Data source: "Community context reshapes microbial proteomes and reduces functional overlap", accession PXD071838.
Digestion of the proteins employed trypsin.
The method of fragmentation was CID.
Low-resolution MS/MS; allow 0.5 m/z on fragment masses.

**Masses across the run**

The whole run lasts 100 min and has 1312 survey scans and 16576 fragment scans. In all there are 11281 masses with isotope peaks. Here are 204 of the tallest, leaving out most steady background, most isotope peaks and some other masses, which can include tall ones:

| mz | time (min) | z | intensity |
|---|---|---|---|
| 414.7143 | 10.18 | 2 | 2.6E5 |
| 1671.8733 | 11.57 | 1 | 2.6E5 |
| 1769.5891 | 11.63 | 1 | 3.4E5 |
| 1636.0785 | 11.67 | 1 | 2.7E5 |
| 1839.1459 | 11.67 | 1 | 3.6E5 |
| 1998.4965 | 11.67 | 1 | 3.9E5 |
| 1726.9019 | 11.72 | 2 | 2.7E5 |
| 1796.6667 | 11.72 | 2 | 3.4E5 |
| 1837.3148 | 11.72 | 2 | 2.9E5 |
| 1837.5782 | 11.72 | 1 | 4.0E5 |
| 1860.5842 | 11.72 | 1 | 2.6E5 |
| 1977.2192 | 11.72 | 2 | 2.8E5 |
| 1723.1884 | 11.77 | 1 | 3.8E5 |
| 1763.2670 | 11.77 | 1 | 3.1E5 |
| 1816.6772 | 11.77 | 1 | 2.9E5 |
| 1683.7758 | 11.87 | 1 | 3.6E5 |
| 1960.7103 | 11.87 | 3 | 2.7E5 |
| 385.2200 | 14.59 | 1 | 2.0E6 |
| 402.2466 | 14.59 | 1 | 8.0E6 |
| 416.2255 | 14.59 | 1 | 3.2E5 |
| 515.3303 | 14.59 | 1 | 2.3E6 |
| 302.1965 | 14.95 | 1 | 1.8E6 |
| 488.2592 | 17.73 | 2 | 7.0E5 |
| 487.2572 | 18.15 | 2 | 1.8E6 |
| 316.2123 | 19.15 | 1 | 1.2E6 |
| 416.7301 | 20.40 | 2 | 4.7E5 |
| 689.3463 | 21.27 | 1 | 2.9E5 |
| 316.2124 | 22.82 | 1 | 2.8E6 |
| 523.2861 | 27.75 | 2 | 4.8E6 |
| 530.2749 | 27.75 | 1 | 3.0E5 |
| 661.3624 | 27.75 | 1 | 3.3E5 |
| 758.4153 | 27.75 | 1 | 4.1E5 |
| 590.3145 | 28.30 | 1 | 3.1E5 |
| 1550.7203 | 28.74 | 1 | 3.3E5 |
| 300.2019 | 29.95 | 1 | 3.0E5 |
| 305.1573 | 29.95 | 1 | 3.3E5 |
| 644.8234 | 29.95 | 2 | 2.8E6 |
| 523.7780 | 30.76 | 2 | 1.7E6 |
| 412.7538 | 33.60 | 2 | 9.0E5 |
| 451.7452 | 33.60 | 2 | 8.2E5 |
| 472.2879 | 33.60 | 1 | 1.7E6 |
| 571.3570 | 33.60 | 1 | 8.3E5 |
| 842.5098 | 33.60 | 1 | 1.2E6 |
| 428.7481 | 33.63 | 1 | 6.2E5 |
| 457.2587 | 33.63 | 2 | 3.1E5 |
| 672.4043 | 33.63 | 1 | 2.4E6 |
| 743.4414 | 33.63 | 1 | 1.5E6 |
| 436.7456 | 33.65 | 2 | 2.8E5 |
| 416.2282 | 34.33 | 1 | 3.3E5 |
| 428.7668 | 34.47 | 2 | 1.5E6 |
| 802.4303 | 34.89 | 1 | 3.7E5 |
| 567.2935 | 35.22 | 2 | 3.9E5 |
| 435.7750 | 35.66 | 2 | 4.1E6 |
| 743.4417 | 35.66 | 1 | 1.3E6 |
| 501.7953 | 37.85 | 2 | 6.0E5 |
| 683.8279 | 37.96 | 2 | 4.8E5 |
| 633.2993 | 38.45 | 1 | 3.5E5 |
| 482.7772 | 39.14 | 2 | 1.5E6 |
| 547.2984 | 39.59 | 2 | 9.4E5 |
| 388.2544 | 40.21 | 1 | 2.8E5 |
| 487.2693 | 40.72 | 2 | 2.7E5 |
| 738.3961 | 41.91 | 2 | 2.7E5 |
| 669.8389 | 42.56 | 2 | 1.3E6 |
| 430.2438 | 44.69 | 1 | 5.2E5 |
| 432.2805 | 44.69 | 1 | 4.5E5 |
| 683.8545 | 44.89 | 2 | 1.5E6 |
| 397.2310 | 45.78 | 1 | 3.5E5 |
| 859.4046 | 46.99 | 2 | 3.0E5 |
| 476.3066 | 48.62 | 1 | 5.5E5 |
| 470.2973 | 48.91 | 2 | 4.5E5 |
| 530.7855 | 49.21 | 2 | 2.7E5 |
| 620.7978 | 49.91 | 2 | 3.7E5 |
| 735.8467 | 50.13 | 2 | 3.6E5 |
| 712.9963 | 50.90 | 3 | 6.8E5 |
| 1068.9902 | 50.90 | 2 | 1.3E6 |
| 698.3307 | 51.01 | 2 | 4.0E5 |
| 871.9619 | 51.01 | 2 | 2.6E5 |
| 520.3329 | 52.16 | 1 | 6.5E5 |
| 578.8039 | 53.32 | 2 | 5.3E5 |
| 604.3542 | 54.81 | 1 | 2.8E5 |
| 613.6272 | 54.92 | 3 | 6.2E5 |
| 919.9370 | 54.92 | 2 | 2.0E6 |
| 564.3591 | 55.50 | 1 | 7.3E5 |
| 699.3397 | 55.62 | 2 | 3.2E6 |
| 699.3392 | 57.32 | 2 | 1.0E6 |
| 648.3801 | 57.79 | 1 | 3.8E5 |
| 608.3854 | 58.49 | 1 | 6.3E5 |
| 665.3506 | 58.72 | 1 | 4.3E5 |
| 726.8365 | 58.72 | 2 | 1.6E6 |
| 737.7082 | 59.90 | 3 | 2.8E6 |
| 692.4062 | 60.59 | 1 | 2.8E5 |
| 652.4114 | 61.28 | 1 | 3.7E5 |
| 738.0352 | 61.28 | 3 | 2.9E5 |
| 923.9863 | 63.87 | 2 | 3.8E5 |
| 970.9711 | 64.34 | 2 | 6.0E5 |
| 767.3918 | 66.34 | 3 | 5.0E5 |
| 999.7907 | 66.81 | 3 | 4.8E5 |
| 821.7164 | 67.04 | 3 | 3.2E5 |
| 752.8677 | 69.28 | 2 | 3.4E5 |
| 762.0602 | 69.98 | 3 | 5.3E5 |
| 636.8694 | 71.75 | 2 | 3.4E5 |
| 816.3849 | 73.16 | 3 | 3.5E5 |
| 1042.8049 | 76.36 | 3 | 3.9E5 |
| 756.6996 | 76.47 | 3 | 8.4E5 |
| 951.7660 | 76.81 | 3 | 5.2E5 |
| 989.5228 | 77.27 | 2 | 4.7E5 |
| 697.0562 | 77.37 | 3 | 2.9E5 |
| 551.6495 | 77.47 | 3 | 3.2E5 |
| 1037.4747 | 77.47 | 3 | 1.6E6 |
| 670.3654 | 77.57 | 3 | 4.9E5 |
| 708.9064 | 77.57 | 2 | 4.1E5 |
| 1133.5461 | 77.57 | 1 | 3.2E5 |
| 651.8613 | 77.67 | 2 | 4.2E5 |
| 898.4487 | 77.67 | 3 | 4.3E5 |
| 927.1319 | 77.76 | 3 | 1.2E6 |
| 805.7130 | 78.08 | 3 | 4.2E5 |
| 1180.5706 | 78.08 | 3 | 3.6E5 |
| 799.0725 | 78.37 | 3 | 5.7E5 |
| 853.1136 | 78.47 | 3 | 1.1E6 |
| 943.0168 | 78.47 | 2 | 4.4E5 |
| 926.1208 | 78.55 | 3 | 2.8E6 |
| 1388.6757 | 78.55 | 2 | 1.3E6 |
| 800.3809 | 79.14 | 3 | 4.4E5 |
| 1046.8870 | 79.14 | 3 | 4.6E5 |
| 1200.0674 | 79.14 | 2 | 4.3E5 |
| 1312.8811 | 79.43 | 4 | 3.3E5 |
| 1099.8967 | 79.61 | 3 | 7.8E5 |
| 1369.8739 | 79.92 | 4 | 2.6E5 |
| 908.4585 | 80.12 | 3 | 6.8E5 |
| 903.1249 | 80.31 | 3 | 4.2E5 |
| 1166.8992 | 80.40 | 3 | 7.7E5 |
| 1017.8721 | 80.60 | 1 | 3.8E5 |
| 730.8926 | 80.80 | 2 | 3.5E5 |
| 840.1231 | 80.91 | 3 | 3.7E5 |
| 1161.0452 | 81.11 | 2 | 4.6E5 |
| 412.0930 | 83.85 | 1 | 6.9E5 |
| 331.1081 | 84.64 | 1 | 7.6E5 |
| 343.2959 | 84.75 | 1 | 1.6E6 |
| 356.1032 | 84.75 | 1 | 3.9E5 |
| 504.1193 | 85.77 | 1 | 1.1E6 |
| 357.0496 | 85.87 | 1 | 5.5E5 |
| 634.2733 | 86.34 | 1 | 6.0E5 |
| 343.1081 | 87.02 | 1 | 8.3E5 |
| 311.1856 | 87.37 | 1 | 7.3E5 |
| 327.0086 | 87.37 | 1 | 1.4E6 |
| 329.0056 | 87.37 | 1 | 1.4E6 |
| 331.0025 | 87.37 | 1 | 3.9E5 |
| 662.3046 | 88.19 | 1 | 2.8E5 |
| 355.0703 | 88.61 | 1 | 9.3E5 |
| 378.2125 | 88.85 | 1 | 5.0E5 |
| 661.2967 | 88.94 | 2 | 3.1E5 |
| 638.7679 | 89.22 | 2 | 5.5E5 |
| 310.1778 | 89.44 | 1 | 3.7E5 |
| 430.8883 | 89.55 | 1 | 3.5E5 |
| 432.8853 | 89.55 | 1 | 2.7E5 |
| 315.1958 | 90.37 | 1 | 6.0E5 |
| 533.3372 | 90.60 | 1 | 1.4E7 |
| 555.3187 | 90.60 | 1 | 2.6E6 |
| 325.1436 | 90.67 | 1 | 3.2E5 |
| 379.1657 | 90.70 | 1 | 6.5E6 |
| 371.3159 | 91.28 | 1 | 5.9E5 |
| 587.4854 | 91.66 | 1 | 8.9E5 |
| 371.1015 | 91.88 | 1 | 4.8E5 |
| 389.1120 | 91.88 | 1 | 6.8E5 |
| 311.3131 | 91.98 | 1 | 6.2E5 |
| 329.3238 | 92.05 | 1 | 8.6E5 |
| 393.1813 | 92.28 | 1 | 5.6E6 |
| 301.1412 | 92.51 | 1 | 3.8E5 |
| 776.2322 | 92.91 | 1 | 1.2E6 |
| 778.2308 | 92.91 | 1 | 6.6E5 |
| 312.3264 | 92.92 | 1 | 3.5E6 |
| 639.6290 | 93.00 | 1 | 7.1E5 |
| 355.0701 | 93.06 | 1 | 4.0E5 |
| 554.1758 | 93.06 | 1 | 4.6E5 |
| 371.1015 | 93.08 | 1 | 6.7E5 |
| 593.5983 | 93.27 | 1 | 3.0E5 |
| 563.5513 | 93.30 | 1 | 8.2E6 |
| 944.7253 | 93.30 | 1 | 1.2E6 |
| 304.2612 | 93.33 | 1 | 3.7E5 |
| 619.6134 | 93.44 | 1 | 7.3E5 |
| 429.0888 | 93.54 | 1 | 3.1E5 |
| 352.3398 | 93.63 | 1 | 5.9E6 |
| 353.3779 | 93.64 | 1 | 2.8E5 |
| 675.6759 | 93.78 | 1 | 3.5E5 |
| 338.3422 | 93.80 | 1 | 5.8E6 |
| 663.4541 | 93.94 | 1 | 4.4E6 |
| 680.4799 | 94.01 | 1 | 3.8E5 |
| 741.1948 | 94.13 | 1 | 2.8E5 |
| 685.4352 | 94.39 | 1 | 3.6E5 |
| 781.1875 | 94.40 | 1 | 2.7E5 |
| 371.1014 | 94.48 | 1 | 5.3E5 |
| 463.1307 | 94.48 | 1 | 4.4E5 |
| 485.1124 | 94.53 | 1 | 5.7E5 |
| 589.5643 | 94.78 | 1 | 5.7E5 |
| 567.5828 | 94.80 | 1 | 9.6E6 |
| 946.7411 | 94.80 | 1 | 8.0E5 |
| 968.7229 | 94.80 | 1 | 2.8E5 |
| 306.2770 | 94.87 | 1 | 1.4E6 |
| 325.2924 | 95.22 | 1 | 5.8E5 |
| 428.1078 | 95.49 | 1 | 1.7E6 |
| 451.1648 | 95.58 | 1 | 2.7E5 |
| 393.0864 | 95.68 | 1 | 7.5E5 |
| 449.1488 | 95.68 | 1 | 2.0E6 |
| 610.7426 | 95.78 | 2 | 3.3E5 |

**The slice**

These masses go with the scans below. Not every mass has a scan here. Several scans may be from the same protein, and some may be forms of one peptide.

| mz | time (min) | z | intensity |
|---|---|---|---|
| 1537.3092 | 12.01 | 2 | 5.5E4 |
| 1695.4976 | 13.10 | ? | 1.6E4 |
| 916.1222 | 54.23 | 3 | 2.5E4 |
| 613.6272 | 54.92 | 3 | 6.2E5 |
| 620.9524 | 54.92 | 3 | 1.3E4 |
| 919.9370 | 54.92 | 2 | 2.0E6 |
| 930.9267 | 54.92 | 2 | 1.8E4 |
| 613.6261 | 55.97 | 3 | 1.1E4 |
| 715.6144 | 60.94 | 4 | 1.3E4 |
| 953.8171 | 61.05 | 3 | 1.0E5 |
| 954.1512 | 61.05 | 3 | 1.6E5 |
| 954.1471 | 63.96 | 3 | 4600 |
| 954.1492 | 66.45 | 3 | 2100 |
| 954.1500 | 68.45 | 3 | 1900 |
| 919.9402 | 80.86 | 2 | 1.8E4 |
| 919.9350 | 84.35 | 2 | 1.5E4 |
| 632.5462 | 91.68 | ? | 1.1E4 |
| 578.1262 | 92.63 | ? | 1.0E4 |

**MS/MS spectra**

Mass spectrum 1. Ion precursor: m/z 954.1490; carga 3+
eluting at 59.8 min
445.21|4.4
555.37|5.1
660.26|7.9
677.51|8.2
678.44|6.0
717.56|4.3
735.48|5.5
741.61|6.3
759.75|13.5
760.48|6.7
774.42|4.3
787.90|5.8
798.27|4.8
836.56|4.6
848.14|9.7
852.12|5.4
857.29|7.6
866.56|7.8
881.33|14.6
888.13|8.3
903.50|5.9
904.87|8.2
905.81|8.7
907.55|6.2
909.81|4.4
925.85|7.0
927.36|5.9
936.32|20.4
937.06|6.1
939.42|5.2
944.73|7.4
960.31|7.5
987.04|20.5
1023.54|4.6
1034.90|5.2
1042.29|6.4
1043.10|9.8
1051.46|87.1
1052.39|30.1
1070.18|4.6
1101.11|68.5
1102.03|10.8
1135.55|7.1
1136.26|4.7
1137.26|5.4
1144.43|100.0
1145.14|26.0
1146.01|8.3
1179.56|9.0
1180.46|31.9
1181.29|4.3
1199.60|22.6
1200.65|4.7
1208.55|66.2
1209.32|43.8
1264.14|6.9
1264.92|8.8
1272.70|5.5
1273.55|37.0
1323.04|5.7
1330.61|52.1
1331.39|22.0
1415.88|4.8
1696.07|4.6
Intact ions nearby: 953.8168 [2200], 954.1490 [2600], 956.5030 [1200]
Leading candidate: SLDEGASVEYDVIQGEKGPQ[+0.9840]AVNVNKL (confidence 0.35); alternatively SLDEGASVEYDVIQGEKGPQAVN[+0.9840]VNKL (confidence 0.30); alternatively SLDEGASVEYDVIQGEKGPQAVNVN[+0.9840]KL (confidence 0.20); alternatively SLDEGASVEYDVIQ[+0.9840]GEKGPQAVNVNKL (confidence 0.10)
Too few site-determining ions to place the modification firmly.
From: Cold shock protein (Beta-ribbon, CspA family) (SAMN02745229_03043, A0A1M6AVD0, Butyrivibrio fibrisolvens)
Annotated peaks under the best match: 445.21: b4, 555.37: b6-18, 660.26: b7, 848.14: y16^2, 905.81: y17^2, 939.42: b18^2, 987.04: y18^2, 1051.46: b10 or y19^2, 1101.11: y20^2, 1135.55: y21-18^2, 1144.43: y21^2, 1180.46: y22^2, 1199.60: y23-18^2, 1208.55: y23^2, 1273.55: y24^2, 1330.61: y25^2

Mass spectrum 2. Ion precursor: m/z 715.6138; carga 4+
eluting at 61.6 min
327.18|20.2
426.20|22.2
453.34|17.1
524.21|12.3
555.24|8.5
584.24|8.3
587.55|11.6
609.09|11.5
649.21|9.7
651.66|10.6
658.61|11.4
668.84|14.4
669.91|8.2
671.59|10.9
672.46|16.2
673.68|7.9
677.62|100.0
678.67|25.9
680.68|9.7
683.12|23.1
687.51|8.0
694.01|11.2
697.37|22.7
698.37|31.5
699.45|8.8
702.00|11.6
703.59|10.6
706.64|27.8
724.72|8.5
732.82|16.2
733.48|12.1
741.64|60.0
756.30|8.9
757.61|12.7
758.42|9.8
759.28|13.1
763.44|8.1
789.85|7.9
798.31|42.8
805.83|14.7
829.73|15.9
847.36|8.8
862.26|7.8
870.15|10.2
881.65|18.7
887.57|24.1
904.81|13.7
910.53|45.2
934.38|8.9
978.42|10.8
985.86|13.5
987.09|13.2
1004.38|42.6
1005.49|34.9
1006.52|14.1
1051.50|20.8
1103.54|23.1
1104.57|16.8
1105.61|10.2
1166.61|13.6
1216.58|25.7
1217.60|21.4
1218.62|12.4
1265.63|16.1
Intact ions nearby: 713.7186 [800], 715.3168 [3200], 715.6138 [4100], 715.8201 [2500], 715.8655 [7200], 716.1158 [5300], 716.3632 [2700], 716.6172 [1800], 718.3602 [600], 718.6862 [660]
Leading candidate: SLDEGASVEYDVIQGEKGPQAVNVNKL (confidence 0.99)
From: Cold shock protein (Beta-ribbon, CspA family) (SAMN02745229_03043, A0A1M6AVD0, Butyrivibrio fibrisolvens)
Annotated peaks: 555.24: b6-18, 677.62: y13^2, 741.64: y14^2, 759.28: b8, 789.85: y15-17^2, 798.31: y15^2, 847.36: y16^2 or b16^2, 910.53: b26^3 or b17^2, 1051.50: b10, 1166.61: b11, 1265.63: b12

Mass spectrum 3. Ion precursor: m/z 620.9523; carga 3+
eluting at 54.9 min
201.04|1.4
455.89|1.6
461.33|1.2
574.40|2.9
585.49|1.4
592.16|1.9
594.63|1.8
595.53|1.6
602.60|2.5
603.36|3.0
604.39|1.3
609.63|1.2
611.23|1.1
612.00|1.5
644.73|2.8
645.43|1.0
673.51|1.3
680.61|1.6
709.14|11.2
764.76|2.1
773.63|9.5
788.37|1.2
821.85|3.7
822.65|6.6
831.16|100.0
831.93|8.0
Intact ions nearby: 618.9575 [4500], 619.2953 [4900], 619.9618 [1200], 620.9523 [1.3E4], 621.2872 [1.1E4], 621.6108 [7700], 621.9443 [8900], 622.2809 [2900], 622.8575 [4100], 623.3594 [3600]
Leading candidate: SLDEGASVEYDVIQGEK + a sodium ion in place of a proton (+21.982 Da) (site open) (confidence 0.90)
From: Cold shock protein (Beta-ribbon, CspA family) (SAMN02745229_03043, A0A1M6AVD0, Butyrivibrio fibrisolvens)
Annotated peaks: 574.40: y5, 709.14: y13^2, 773.63: y14^2, 821.85: y15-18^2, 831.16: y15^2

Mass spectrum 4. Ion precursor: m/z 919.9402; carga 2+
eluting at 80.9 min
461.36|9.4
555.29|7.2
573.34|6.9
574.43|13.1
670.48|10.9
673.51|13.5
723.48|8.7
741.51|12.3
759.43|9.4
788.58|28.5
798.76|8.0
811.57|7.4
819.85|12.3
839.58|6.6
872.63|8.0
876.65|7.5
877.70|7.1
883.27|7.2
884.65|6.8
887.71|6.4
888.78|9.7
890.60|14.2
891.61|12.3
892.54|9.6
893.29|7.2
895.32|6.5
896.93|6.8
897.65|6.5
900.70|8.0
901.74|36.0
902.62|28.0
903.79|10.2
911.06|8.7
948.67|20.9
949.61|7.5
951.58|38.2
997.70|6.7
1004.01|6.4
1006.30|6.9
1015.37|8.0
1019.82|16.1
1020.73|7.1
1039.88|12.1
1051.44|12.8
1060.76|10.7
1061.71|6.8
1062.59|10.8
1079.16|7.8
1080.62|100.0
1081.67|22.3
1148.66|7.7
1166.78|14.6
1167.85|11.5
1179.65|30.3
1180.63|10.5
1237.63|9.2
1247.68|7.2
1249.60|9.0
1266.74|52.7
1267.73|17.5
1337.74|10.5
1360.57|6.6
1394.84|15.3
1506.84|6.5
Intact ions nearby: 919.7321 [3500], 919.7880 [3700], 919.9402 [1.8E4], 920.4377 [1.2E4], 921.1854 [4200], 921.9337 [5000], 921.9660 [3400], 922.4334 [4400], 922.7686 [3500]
Leading candidate: SLDEGASVEYDVIQGEK (confidence 0.99)
From: Cold shock protein (Beta-ribbon, CspA family) (SAMN02745229_03043, A0A1M6AVD0, Butyrivibrio fibrisolvens)
Annotated peaks: 461.36: y4, 555.29: b6-18, 573.34: b6, 574.43: y5, 673.51: y6, 741.51: b8-18, 759.43: b8, 788.58: y7, 876.65: y16^2, 911.06: parent-18^2, 951.58: y8, 1051.44: b10, 1062.59: y9-18, 1080.62: y9, 1081.67: y9+i, 1148.66: b11-18, 1179.65: y10, 1180.63: y10+i, 1237.63: a12, 1247.68: b12-18, 1249.60: y11-17, 1266.74: y11, 1267.73: y11+i, 1337.74: y12, 1394.84: y13

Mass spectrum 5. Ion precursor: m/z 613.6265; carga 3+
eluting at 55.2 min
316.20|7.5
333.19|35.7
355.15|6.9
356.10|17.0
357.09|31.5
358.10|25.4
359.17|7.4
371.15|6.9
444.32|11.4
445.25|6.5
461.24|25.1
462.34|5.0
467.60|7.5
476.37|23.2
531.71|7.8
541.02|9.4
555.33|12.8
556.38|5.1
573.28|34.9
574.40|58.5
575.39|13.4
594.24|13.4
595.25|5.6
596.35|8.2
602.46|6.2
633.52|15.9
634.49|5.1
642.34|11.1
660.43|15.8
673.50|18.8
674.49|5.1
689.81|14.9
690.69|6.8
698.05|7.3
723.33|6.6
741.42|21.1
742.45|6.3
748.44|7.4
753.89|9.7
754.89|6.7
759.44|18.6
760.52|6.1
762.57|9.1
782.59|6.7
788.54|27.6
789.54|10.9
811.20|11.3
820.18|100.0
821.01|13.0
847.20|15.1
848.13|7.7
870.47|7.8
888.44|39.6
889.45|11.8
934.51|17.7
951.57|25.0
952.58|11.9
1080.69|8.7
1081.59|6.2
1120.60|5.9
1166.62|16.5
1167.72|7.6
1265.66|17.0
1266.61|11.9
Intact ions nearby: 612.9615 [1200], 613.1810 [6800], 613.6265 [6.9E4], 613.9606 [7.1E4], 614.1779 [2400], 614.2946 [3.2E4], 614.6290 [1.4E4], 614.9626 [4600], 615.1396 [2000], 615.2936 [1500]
Same neutral mass as scan 4, at another charge, but 26 min earlier. Shared peaks include scan 4's b6, b8, y4, y5, y6, y7, y8 and y9.
Leading candidate: SLDEGASVEYDVIQGEK (confidence 0.99)
From: Cold shock protein (Beta-ribbon, CspA family) (SAMN02745229_03043, A0A1M6AVD0, Butyrivibrio fibrisolvens)
Annotated peaks: 333.19: y3, 444.32: y4-17, 461.24: y4, 462.34: y4+i, 476.37: y8^2, 541.02: y9^2, 555.33: b6-18, 573.28: b6, 574.40: y5, 575.39: y5+i, 633.52: b12^2, 642.34: b7-18, 660.43: b7 or y12-18^2, 673.50: y6, 674.49: y6+i, 689.81: b13^2, 698.05: y13^2, 741.42: b8-18, 742.45: b8-18+i, 759.44: b8, 760.52: b8+i, 762.57: y14^2, 782.59: b15^2, 788.54: y7, 789.54: y7+i, 811.20: y15-18^2, 820.18: y15^2, 847.20: b16^2, 870.47: b9-18, 888.44: b9, 889.45: b9+i, 934.51: y8-17, 951.57: y8, 952.58: y8+i, 1080.69: y9, 1081.59: y9+i, 1166.62: b11, 1167.72: b11+i, 1265.66: b12

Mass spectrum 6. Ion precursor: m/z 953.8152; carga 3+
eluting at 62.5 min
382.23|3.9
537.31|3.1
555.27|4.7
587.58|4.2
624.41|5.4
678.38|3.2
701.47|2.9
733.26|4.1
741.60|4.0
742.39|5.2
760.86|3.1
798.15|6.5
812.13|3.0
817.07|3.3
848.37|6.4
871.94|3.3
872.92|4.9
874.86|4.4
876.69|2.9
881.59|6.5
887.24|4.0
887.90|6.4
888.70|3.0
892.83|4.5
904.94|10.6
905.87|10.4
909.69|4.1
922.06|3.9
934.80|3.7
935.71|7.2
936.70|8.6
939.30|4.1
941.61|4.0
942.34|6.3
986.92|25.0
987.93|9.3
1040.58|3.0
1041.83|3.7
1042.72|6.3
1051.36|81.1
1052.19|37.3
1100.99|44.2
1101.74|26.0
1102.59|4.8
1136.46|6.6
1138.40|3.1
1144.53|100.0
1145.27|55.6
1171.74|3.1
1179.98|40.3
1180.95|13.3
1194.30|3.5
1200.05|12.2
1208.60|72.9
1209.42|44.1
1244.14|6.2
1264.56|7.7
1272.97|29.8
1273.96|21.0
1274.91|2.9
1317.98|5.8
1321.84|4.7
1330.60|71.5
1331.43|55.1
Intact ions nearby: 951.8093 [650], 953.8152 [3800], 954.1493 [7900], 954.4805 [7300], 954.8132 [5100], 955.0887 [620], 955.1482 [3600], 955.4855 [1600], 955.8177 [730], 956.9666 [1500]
Compared with scan 5, this peptide measures about 1020.57 Da heavier. Shifted by that mass, divided by the ion's charge: scan 5's y8^2 to 986.92 (y18^2 here), y13^2 to 1208.60 (y23^2 here), y14^2 to 1272.97 (y24^2 here), y15^2 to 1330.60 (y25^2 here).
Leading candidate: SLDEGASVEYDVIQGEKGPQAVNVNKL (confidence 0.99)
From: Cold shock protein (Beta-ribbon, CspA family) (SAMN02745229_03043, A0A1M6AVD0, Butyrivibrio fibrisolvens)
Annotated peaks: 555.27: b6-18, 741.60: y14^2, 798.15: y15^2, 904.94: y17^2, 986.92: y18^2, 1051.36: b10 or y19^2, 1100.99: y20^2, 1144.53: y21^2, 1179.98: y22^2, 1194.30: b23^2, 1208.60: y23^2, 1272.97: y24^2, 1330.60: y25^2

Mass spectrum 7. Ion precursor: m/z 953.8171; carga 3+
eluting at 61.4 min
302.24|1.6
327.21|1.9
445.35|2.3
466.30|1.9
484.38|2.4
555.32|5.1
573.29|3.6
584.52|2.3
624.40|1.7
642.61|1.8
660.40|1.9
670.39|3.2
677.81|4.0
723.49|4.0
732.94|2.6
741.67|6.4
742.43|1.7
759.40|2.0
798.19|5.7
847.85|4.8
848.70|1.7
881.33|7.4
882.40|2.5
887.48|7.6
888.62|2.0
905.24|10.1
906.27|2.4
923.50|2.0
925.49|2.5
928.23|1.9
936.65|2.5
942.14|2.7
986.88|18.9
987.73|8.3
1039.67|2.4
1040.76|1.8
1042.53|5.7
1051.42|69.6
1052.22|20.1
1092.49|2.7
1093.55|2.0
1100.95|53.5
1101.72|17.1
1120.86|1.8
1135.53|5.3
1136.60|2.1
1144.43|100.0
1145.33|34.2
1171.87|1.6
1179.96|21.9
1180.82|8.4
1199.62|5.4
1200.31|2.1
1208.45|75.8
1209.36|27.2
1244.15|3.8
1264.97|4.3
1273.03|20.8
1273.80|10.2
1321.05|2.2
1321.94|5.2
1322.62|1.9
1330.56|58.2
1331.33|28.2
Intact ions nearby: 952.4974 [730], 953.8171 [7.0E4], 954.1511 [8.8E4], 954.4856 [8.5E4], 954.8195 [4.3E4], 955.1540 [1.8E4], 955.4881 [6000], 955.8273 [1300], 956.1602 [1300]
Same neutral mass as scan 2, at another charge and at about the same time. Recurring here: scan 2's b8, y14^2 and y15^2.
Leading candidate: SLDEGASVEYDVIQGEKGPQAVNVNKL (confidence 0.99)
From: Cold shock protein (Beta-ribbon, CspA family) (SAMN02745229_03043, A0A1M6AVD0, Butyrivibrio fibrisolvens)
Annotated peaks: 445.35: b4, 555.32: b6-18, 573.29: b6, 584.52: y11^2, 741.67: y14^2, 759.40: b8, 798.19: y15^2, 905.24: y17^2, 986.88: y18^2, 1039.67: y10, 1040.76: y10+i, 1051.42: b10 or y19^2, 1100.95: y20^2, 1144.43: y21^2, 1179.96: y22^2, 1208.45: y23^2, 1273.03: y24^2, 1330.56: y25^2

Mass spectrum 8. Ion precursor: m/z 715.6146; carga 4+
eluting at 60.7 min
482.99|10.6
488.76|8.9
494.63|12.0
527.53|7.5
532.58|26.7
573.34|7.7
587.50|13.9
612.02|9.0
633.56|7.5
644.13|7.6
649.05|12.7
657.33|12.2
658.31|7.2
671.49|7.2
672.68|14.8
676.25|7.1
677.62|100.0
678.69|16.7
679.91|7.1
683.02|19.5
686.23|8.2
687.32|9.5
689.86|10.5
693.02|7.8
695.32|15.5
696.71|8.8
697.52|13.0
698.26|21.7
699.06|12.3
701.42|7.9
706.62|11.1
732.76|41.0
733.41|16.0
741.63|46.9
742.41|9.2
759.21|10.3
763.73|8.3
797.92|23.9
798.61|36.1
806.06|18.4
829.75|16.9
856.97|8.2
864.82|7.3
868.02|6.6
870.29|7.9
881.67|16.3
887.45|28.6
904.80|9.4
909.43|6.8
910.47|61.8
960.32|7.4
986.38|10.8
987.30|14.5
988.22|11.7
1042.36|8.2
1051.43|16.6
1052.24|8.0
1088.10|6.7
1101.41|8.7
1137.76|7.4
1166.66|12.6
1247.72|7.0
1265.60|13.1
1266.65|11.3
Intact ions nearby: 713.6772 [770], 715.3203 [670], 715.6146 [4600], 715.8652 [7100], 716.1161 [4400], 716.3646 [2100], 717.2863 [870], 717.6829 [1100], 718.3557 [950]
The same neutral mass as scan 7, in a different charge state. Shared peaks include that scan's b6, y14^2 and y15^2.
Leading candidate: SLDEGASVEYDVIQGEKGPQAVNVNKL (confidence 0.99)
From: Cold shock protein (Beta-ribbon, CspA family) (SAMN02745229_03043, A0A1M6AVD0, Butyrivibrio fibrisolvens)
Annotated peaks: 532.58: y15^3, 573.34: b6, 587.50: y5, 649.05: y12^2, 677.62: y13^2, 689.86: b13^2, 701.42: y19^3, 732.76: y14-18^2, 741.63: y14^2, 797.92: y15^2, 806.06: y23^3, 887.45: y25^3, 910.47: b26^3, 1051.43: y19^2 or b10, 1166.66: b11, 1247.72: b12-18, 1265.60: b12, 1266.65: b12+i

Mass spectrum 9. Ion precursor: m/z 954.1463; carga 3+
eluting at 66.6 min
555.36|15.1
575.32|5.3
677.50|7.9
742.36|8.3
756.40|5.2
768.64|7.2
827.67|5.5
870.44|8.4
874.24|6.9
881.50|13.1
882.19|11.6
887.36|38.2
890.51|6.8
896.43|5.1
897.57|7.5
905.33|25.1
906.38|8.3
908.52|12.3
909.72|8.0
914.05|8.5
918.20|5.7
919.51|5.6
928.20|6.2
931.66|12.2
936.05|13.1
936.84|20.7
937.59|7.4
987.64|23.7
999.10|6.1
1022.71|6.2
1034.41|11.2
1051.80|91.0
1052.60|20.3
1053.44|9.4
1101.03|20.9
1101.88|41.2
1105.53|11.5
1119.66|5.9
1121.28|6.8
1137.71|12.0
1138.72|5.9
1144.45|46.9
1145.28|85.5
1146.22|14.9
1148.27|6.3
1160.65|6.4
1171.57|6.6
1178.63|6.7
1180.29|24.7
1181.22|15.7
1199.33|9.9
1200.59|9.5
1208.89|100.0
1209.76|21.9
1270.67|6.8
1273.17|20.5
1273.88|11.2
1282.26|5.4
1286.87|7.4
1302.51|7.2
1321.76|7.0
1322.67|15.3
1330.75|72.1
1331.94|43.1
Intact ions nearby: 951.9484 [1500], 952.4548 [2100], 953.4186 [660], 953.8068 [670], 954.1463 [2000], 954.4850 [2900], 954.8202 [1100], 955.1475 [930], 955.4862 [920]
Leading candidate: SLDEGASVEYDVIQ[+0.9840]GEKGPQAVNVNKL (confidence 0.45); alternatively SLDEGASVEYDVIQGEKGPQ[+0.9840]AVNVNKL (confidence 0.30)
Too few site-determining ions to place the modification firmly.
From: Cold shock protein (Beta-ribbon, CspA family) (SAMN02745229_03043, A0A1M6AVD0, Butyrivibrio fibrisolvens), if the peptide is right
Annotated peaks under the best match: 555.36: b6-18, 677.50: y13^2, 742.36: y14^2 or b8-17, 870.44: b9-18, 887.36: y25^3, 1051.80: y19^2, 1101.03: y20^2, 1137.71: b22^2, 1144.45: y21^2, 1180.29: y22^2, 1208.89: y23^2, 1273.17: y24^2, 1330.75: y25^2

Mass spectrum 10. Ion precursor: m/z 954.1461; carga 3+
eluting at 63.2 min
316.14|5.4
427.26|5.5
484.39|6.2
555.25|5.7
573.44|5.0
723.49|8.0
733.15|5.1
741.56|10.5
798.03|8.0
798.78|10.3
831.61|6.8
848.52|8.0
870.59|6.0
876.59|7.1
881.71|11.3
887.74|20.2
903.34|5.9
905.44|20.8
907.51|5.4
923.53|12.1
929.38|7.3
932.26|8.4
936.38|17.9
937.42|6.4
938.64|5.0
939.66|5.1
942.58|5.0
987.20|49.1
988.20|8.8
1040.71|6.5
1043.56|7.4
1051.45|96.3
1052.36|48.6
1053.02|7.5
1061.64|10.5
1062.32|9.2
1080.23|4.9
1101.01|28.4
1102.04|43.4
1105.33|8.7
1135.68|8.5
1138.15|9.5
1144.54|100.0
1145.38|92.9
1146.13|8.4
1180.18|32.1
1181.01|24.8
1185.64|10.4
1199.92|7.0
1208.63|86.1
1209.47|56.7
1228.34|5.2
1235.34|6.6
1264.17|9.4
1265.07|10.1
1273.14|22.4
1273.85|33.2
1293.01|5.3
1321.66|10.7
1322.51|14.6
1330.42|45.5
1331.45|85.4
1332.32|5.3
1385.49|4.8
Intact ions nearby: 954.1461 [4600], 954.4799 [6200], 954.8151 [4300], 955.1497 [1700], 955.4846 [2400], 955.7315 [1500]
Leading candidate: SLDEGASVEYDVIQGEKGPQAVN[+0.9840]VNKL (confidence 0.30); alternatively SLDEGASVEYDVIQGEKGPQ[+0.9840]AVNVNKL (confidence 0.30); alternatively SLDEGASVEYDVIQGEKGPQAVNVN[+0.9840]KL (confidence 0.20); alternatively SLDEGASVEYDVIQ[+0.9840]GEKGPQAVNVNKL (confidence 0.10)
Too few site-determining ions to place the modification firmly.
From: Cold shock protein (Beta-ribbon, CspA family) (SAMN02745229_03043, A0A1M6AVD0, Butyrivibrio fibrisolvens)
Annotated peaks under the best match: 316.14: b3, 427.26: b4-18, 555.25: b6-18, 573.44: b6, 798.78: y15^2, 887.74: y25^3, 905.44: y17^2, 939.66: b18^2, 987.20: y18^2, 1040.71: y10, 1051.45: b10 or y19^2, 1101.01: y20^2, 1135.68: y21-18^2, 1144.54: y21^2, 1180.18: y22^2, 1185.64: b23-18^2, 1208.63: y23^2, 1264.17: y24-18^2, 1273.14: y24^2, 1321.66: y25-18^2, 1330.42: y25^2

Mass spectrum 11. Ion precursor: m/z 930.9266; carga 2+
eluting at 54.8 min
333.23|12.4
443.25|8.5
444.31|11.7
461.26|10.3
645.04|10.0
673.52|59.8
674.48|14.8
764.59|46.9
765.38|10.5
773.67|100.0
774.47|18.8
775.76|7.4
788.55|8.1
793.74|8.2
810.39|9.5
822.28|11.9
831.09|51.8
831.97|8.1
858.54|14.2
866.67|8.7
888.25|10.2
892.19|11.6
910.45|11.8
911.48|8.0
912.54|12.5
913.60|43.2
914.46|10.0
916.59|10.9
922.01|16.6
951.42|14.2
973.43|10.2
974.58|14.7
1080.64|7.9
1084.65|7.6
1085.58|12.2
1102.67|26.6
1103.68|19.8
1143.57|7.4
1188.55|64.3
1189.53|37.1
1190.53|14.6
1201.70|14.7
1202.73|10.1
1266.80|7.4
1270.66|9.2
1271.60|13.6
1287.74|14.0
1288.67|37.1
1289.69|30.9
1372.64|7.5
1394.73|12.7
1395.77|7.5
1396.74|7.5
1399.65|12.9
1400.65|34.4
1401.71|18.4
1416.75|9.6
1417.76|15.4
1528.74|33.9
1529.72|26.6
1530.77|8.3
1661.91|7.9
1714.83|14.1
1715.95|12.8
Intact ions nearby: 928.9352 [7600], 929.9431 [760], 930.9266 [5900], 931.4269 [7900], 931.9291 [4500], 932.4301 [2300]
Relative to scan 4, the neutral mass is about 21.97 Da heavier. Shared peaks include scan 4's y4, y6, y7 and y8. Shifted by that mass: scan 4's y9 to 1102.67, y10 to 1201.70, y11 to 1288.67, y13 to 1416.75.
Leading candidate: SLDEGASVEYDVIQGEK with a sodium ion in place of a proton (+21.982 Da); the site is not settled (confidence 0.90)
From: Cold shock protein (Beta-ribbon, CspA family) (SAMN02745229_03043, A0A1M6AVD0, Butyrivibrio fibrisolvens)
Annotated peaks: 333.23: y3, 443.25: y4-18, 444.31: y4-17, 461.26: y4, 645.04: y11^2, 673.52: y6, 674.48: y6+i, 764.59: y14-18^2, 773.67: y14^2, 788.55: y7, 831.09: y15^2, 910.45: b9, 911.48: b9+i, 922.01: parent-18^2, 951.42: y8, 1084.65: y9-18, 1085.58: y9-17, 1102.67: y9, 1103.68: y9+i, 1188.55: b11, 1189.53: b11+i, 1201.70: y10, 1202.73: y10+i, 1270.66: y11-18, 1271.60: y11-17, 1287.74: b12, 1288.67: y11, 1289.69: y11+i, 1372.64: a13, 1399.65: y13-17, 1400.65: b13, 1401.71: b13+i, 1416.75: y13, 1528.74: b14, 1529.72: b14+i, 1714.83: b16, 1715.95: b16+i

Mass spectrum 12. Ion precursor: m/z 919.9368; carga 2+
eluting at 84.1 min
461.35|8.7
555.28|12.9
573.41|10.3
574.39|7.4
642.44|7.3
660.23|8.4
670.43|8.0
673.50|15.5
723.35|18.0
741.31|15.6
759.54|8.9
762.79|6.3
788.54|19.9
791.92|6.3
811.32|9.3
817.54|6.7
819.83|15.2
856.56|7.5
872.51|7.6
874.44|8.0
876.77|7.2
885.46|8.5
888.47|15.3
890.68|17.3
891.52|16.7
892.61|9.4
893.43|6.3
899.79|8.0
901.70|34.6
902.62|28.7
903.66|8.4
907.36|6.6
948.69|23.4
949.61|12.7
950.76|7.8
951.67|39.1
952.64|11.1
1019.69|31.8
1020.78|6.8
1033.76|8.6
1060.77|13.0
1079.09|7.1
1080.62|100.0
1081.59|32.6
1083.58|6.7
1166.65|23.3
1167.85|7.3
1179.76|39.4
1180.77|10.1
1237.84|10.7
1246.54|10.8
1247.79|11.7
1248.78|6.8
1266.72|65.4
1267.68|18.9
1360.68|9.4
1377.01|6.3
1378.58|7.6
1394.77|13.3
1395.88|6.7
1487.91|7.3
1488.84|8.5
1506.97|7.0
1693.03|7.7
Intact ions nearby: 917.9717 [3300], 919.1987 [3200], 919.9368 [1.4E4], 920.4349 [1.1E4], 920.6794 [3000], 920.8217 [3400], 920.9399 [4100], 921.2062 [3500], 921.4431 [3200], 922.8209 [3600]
Same neutral mass as scan 5, in a different charge state, but 29 min later. The peaks in common include scan 5's b9, b11, y4, y5, y6, y7, y8 and y9.
Leading candidate: SLDEGASVEYDVIQGEK (confidence 0.99)
From: Cold shock protein (Beta-ribbon, CspA family) (SAMN02745229_03043, A0A1M6AVD0, Butyrivibrio fibrisolvens)
Annotated peaks: 461.35: y4, 555.28: b6-18, 573.41: b6, 574.39: y5, 642.44: b7-18, 673.50: y6, 759.54: b8, 788.54: y7, 876.77: y16^2, 888.47: b9, 951.67: y8, 952.64: y8+i, 1080.62: y9, 1081.59: y9+i, 1166.65: b11, 1179.76: y10, 1180.77: y10+i, 1266.72: y11, 1267.68: y11+i, 1360.68: b13-18, 1394.77: y13, 1395.88: y13+i, 1488.84: b14-18, 1693.03: b16

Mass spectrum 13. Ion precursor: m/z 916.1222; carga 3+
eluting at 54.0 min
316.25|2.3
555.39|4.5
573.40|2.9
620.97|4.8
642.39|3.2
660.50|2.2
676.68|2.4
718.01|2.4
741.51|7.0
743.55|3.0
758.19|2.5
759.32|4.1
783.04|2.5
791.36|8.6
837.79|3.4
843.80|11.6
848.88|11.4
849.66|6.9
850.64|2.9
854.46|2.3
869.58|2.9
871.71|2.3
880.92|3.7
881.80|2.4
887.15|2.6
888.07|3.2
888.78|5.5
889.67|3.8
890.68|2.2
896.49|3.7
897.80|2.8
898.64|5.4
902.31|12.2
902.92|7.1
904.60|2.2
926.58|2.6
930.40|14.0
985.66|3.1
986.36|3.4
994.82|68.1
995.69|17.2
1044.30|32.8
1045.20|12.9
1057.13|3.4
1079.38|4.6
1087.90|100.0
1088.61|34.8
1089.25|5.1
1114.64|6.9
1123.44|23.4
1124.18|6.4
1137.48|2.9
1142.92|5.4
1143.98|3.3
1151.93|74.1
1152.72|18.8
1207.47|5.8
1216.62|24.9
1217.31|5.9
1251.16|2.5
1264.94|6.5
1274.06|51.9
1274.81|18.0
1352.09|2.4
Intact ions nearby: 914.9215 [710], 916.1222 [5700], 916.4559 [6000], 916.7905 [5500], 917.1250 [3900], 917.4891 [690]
Against scan 6, this peptide measures about 113.08 Da lighter. Moved by the same mass, divided by the ion's charge: scan 6's y17^2 to 848.88 (y16^2 here), y20^2 to 1044.30 (y19^2 here), y22^2 to 1123.44 (y21^2 here), y23^2 to 1151.93 (y22^2 here), y25^2 to 1274.06 (y24^2 here).
Leading candidate: SLDEGASVEYDVIQGEKGPQAVNVNK (confidence 0.99)
From: Cold shock protein (Beta-ribbon, CspA family) (SAMN02745229_03043, A0A1M6AVD0, Butyrivibrio fibrisolvens)
Annotated peaks: 316.25: b3, 759.32: b8, 791.36: y15^2, 843.80: y24-18^3 or y24-17^3, 848.88: y16^2, 869.58: y8, 902.31: b17-18^2 or b17-17^2, 926.58: y9, 930.40: y17^2 or b18-18^2, 994.82: y18^2, 1044.30: y19^2, 1087.90: y20^2 or b21^2, 1123.44: y21^2, 1151.93: y22^2, 1274.06: y24^2

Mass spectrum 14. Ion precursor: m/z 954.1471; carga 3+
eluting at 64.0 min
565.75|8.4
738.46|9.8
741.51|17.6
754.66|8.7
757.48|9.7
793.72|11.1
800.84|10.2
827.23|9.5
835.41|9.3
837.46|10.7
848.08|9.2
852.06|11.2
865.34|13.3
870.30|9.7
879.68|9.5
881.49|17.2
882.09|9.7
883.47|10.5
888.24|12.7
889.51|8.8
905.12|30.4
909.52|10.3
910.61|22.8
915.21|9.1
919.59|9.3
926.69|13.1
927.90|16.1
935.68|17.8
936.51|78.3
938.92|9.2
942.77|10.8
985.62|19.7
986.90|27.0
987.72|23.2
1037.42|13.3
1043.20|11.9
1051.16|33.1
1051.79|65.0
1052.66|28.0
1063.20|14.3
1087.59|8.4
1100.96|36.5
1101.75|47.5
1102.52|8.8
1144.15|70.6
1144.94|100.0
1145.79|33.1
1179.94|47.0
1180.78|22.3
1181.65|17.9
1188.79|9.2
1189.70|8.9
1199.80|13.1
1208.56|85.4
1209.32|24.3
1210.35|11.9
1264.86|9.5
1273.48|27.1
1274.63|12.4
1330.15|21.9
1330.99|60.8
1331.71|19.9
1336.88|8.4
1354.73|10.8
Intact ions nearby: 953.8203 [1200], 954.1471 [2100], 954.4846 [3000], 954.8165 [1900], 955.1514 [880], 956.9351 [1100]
Leading candidate: SLDEGASVEYDVIQGEKGPQ[+0.9840]AVNVNKL (confidence 0.45); alternatively SLDEGASVEYDVIQGEKGPQAVN[+0.9840]VNKL (confidence 0.20); alternatively SLDEGASVEYDVIQGEKGPQAVNVN[+0.9840]KL (confidence 0.15); alternatively SLDEGASVEYDVIQ[+0.9840]GEKGPQAVNVNKL (confidence 0.05)
Too few site-determining ions to place the modification firmly.
From: Cold shock protein (Beta-ribbon, CspA family) (SAMN02745229_03043, A0A1M6AVD0, Butyrivibrio fibrisolvens)
Annotated peaks under the best match: 757.48: y7, 848.08: y16^2, 870.30: b9-18, 888.24: b9, 1051.79: y19^2, 1100.96: y20^2, 1144.94: y21^2, 1179.94: y22^2, 1208.56: y23^2, 1273.48: y24^2, 1330.99: y25^2, 1354.73: y13

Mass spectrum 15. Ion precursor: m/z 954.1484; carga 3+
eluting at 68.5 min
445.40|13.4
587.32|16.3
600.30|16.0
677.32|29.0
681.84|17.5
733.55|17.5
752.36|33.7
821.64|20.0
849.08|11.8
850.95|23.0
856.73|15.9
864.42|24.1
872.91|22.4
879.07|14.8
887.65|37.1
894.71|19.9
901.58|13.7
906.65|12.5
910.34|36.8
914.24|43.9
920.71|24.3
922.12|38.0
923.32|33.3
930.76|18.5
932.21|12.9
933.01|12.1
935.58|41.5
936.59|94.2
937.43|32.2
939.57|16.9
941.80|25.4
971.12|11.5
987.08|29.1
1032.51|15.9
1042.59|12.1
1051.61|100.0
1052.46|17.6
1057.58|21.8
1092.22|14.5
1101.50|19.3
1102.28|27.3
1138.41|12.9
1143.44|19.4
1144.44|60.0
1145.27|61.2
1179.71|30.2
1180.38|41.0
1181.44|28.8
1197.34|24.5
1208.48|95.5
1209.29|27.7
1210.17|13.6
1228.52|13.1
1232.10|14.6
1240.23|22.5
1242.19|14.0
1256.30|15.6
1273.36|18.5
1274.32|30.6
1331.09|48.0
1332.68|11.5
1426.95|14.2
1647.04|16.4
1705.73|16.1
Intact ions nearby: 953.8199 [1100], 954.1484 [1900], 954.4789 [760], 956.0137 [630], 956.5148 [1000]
Relative to scan 7, this peptide measures about 0.99 Da heavier. Shared peaks include that scan's y18^2, y21^2, y22^2, y23^2 and y24^2.
Leading candidate: SLDEGASVEYDVIQ[+0.9840]GEKGPQAVNVNKL (confidence 0.65); alternatively SLDEGASVEYDVIQGEKGPQ[+0.9840]AVNVNKL (confidence 0.15)
Too few site-determining ions to place the modification firmly.
From: Cold shock protein (Beta-ribbon, CspA family) (SAMN02745229_03043, A0A1M6AVD0, Butyrivibrio fibrisolvens), if the peptide is right
Annotated peaks under the best match: 587.32: y5, 677.32: y13^2, 887.65: y25^3, 987.08: y18^2, 1042.59: y19-18^2, 1051.61: y19^2 or b10, 1092.22: y20-18^2, 1101.50: y20^2, 1144.44: y21^2, 1180.38: y22^2, 1208.48: y23^2, 1273.36: y24^2, 1331.09: y25^2

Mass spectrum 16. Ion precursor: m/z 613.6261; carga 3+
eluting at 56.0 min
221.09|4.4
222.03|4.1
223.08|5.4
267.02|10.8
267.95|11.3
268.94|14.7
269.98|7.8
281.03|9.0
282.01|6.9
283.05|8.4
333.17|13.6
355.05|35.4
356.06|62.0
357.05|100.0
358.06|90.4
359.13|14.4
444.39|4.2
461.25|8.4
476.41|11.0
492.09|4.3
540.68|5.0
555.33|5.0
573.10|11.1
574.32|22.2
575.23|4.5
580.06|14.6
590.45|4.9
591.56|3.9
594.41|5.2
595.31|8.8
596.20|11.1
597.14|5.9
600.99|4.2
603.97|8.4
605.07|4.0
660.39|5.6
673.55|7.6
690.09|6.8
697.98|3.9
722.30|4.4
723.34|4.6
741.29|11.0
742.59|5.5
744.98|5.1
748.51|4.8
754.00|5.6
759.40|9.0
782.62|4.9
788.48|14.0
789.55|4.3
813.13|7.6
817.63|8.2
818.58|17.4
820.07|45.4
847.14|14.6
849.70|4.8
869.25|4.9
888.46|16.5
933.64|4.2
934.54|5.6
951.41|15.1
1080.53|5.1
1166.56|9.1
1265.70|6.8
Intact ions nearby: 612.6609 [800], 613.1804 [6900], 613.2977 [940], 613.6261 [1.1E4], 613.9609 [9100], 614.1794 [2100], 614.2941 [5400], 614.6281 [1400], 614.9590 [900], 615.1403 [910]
Same precursor as scan 5. Recurring here: scan 5's y5, y6, y7, y8, y8^2, y9, y13^2 and y15^2.
Leading candidate: SLDEGASVEYDVIQGEK (confidence 0.99)
From: Cold shock protein (Beta-ribbon, CspA family) (SAMN02745229_03043, A0A1M6AVD0, Butyrivibrio fibrisolvens)
Annotated peaks: 333.17: y3, 461.25: y4, 476.41: y8^2, 555.33: b6-18, 574.32: y5, 575.23: y5+i, 590.45: y10^2, 673.55: y6, 690.09: b13^2, 697.98: y13^2, 741.29: b8-18, 744.98: b14-18^2, 759.40: b8, 782.62: b15^2, 788.48: y7, 789.55: y7+i, 820.07: y15^2, 847.14: b16^2, 888.46: b9, 951.41: y8, 1080.53: y9, 1166.56: b11, 1265.70: b12

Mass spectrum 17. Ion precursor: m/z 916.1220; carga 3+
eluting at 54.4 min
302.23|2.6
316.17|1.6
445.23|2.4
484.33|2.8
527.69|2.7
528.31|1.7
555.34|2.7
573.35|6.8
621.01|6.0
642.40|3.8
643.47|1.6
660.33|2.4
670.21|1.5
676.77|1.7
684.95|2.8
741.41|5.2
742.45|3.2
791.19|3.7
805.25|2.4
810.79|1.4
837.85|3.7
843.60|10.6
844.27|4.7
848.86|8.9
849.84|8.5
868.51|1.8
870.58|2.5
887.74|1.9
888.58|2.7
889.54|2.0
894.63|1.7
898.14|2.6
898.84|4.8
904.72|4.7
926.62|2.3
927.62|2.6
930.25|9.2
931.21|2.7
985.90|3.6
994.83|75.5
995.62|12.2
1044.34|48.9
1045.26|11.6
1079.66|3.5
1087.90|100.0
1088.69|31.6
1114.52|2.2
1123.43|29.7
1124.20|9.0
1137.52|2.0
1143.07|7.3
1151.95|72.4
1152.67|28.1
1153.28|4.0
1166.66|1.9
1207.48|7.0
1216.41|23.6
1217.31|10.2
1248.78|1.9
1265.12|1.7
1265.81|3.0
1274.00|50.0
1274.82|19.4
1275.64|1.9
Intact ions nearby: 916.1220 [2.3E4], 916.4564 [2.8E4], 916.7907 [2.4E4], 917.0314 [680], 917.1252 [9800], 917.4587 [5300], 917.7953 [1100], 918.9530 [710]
The same precursor as scan 13 and at about the same time. The peaks in common include that scan's y9, y15^2, y16^2, y18^2, y19^2, y21^2, y22^2 and y24^2.
Leading candidate: SLDEGASVEYDVIQGEKGPQAVNVNK (confidence 0.99)
From: Cold shock protein (Beta-ribbon, CspA family) (SAMN02745229_03043, A0A1M6AVD0, Butyrivibrio fibrisolvens)
Annotated peaks: 316.17: b3, 445.23: b4, 484.33: b5-18, 642.40: b7-18, 643.47: b7-18+i, 660.33: b7, 684.95: y13^2, 791.19: y15^2, 837.85: b16-18^2, 843.60: y24-18^3, 848.86: y16^2, 888.58: b9, 926.62: y9, 930.25: y17^2, 994.83: y18^2, 1044.34: y19^2, 1087.90: y20^2 or b21^2, 1123.43: y21^2, 1151.95: y22^2, 1216.41: y23^2, 1274.00: y24^2

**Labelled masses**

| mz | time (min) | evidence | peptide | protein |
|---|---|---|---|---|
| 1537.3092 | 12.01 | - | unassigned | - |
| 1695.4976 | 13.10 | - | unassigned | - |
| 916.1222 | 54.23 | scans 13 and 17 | SLDEGASVEYDVIQGEKGPQAVNVNK | Cold shock protein (Beta-ribbon, CspA family) (A0A1M6AVD0) |
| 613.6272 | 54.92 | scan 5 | SLDEGASVEYDVIQGEK | Cold shock protein (Beta-ribbon, CspA family) (A0A1M6AVD0) |
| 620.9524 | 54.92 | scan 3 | SLDEGASVEYDVIQGEK and a sodium ion in place of a proton (+21.982 Da), position not fixed by the fragments | Cold shock protein (Beta-ribbon, CspA family) (A0A1M6AVD0) |
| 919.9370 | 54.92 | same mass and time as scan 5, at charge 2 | SLDEGASVEYDVIQGEK | Cold shock protein (Beta-ribbon, CspA family) (A0A1M6AVD0) |
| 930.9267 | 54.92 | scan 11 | SLDEGASVEYDVIQGEK with a sodium ion in place of a proton (+21.982 Da); the site is not settled | Cold shock protein (Beta-ribbon, CspA family) (A0A1M6AVD0) |
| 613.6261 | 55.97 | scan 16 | SLDEGASVEYDVIQGEK | Cold shock protein (Beta-ribbon, CspA family) (A0A1M6AVD0) |
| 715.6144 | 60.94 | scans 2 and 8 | SLDEGASVEYDVIQGEKGPQAVNVNKL | Cold shock protein (Beta-ribbon, CspA family) (A0A1M6AVD0) |
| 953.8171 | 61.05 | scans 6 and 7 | SLDEGASVEYDVIQGEKGPQAVNVNKL | Cold shock protein (Beta-ribbon, CspA family) (A0A1M6AVD0) |
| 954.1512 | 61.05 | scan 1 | SLDEGASVEYDVIQGEKGPQ[+0.9840]AVNVNKL (site uncertain) | Cold shock protein (Beta-ribbon, CspA family) (A0A1M6AVD0) |
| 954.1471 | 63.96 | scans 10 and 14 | SLDEGASVEYDVIQGEKGPQ[+0.9840]AVNVNKL (site uncertain) | Cold shock protein (Beta-ribbon, CspA family) (A0A1M6AVD0) |
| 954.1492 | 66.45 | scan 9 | SLDEGASVEYDVIQ[+0.9840]GEKGPQAVNVNKL (only a guess) | Cold shock protein (Beta-ribbon, CspA family) (A0A1M6AVD0), if the peptide is right |
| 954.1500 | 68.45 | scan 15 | SLDEGASVEYDVIQ[+0.9840]GEKGPQAVNVNKL (uncertain) | Cold shock protein (Beta-ribbon, CspA family) (A0A1M6AVD0), if the peptide is right |
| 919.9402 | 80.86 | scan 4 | SLDEGASVEYDVIQGEK | Cold shock protein (Beta-ribbon, CspA family) (A0A1M6AVD0) |
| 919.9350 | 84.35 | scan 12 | SLDEGASVEYDVIQGEK | Cold shock protein (Beta-ribbon, CspA family) (A0A1M6AVD0) |
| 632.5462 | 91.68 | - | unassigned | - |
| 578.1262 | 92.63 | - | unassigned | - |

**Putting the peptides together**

- Scans 1, 2, 3, 4, 5, 6, 7, 8, 10, 11, 12, 13, 14, 16 and 17: 3 peptides of Cold shock protein (Beta-ribbon, CspA family) (SAMN02745229_03043, A0A1M6AVD0, Butyrivibrio fibrisolvens). These scans cover residues 40-66 of its 66 residues. Scans 9 and 15 may belong here too.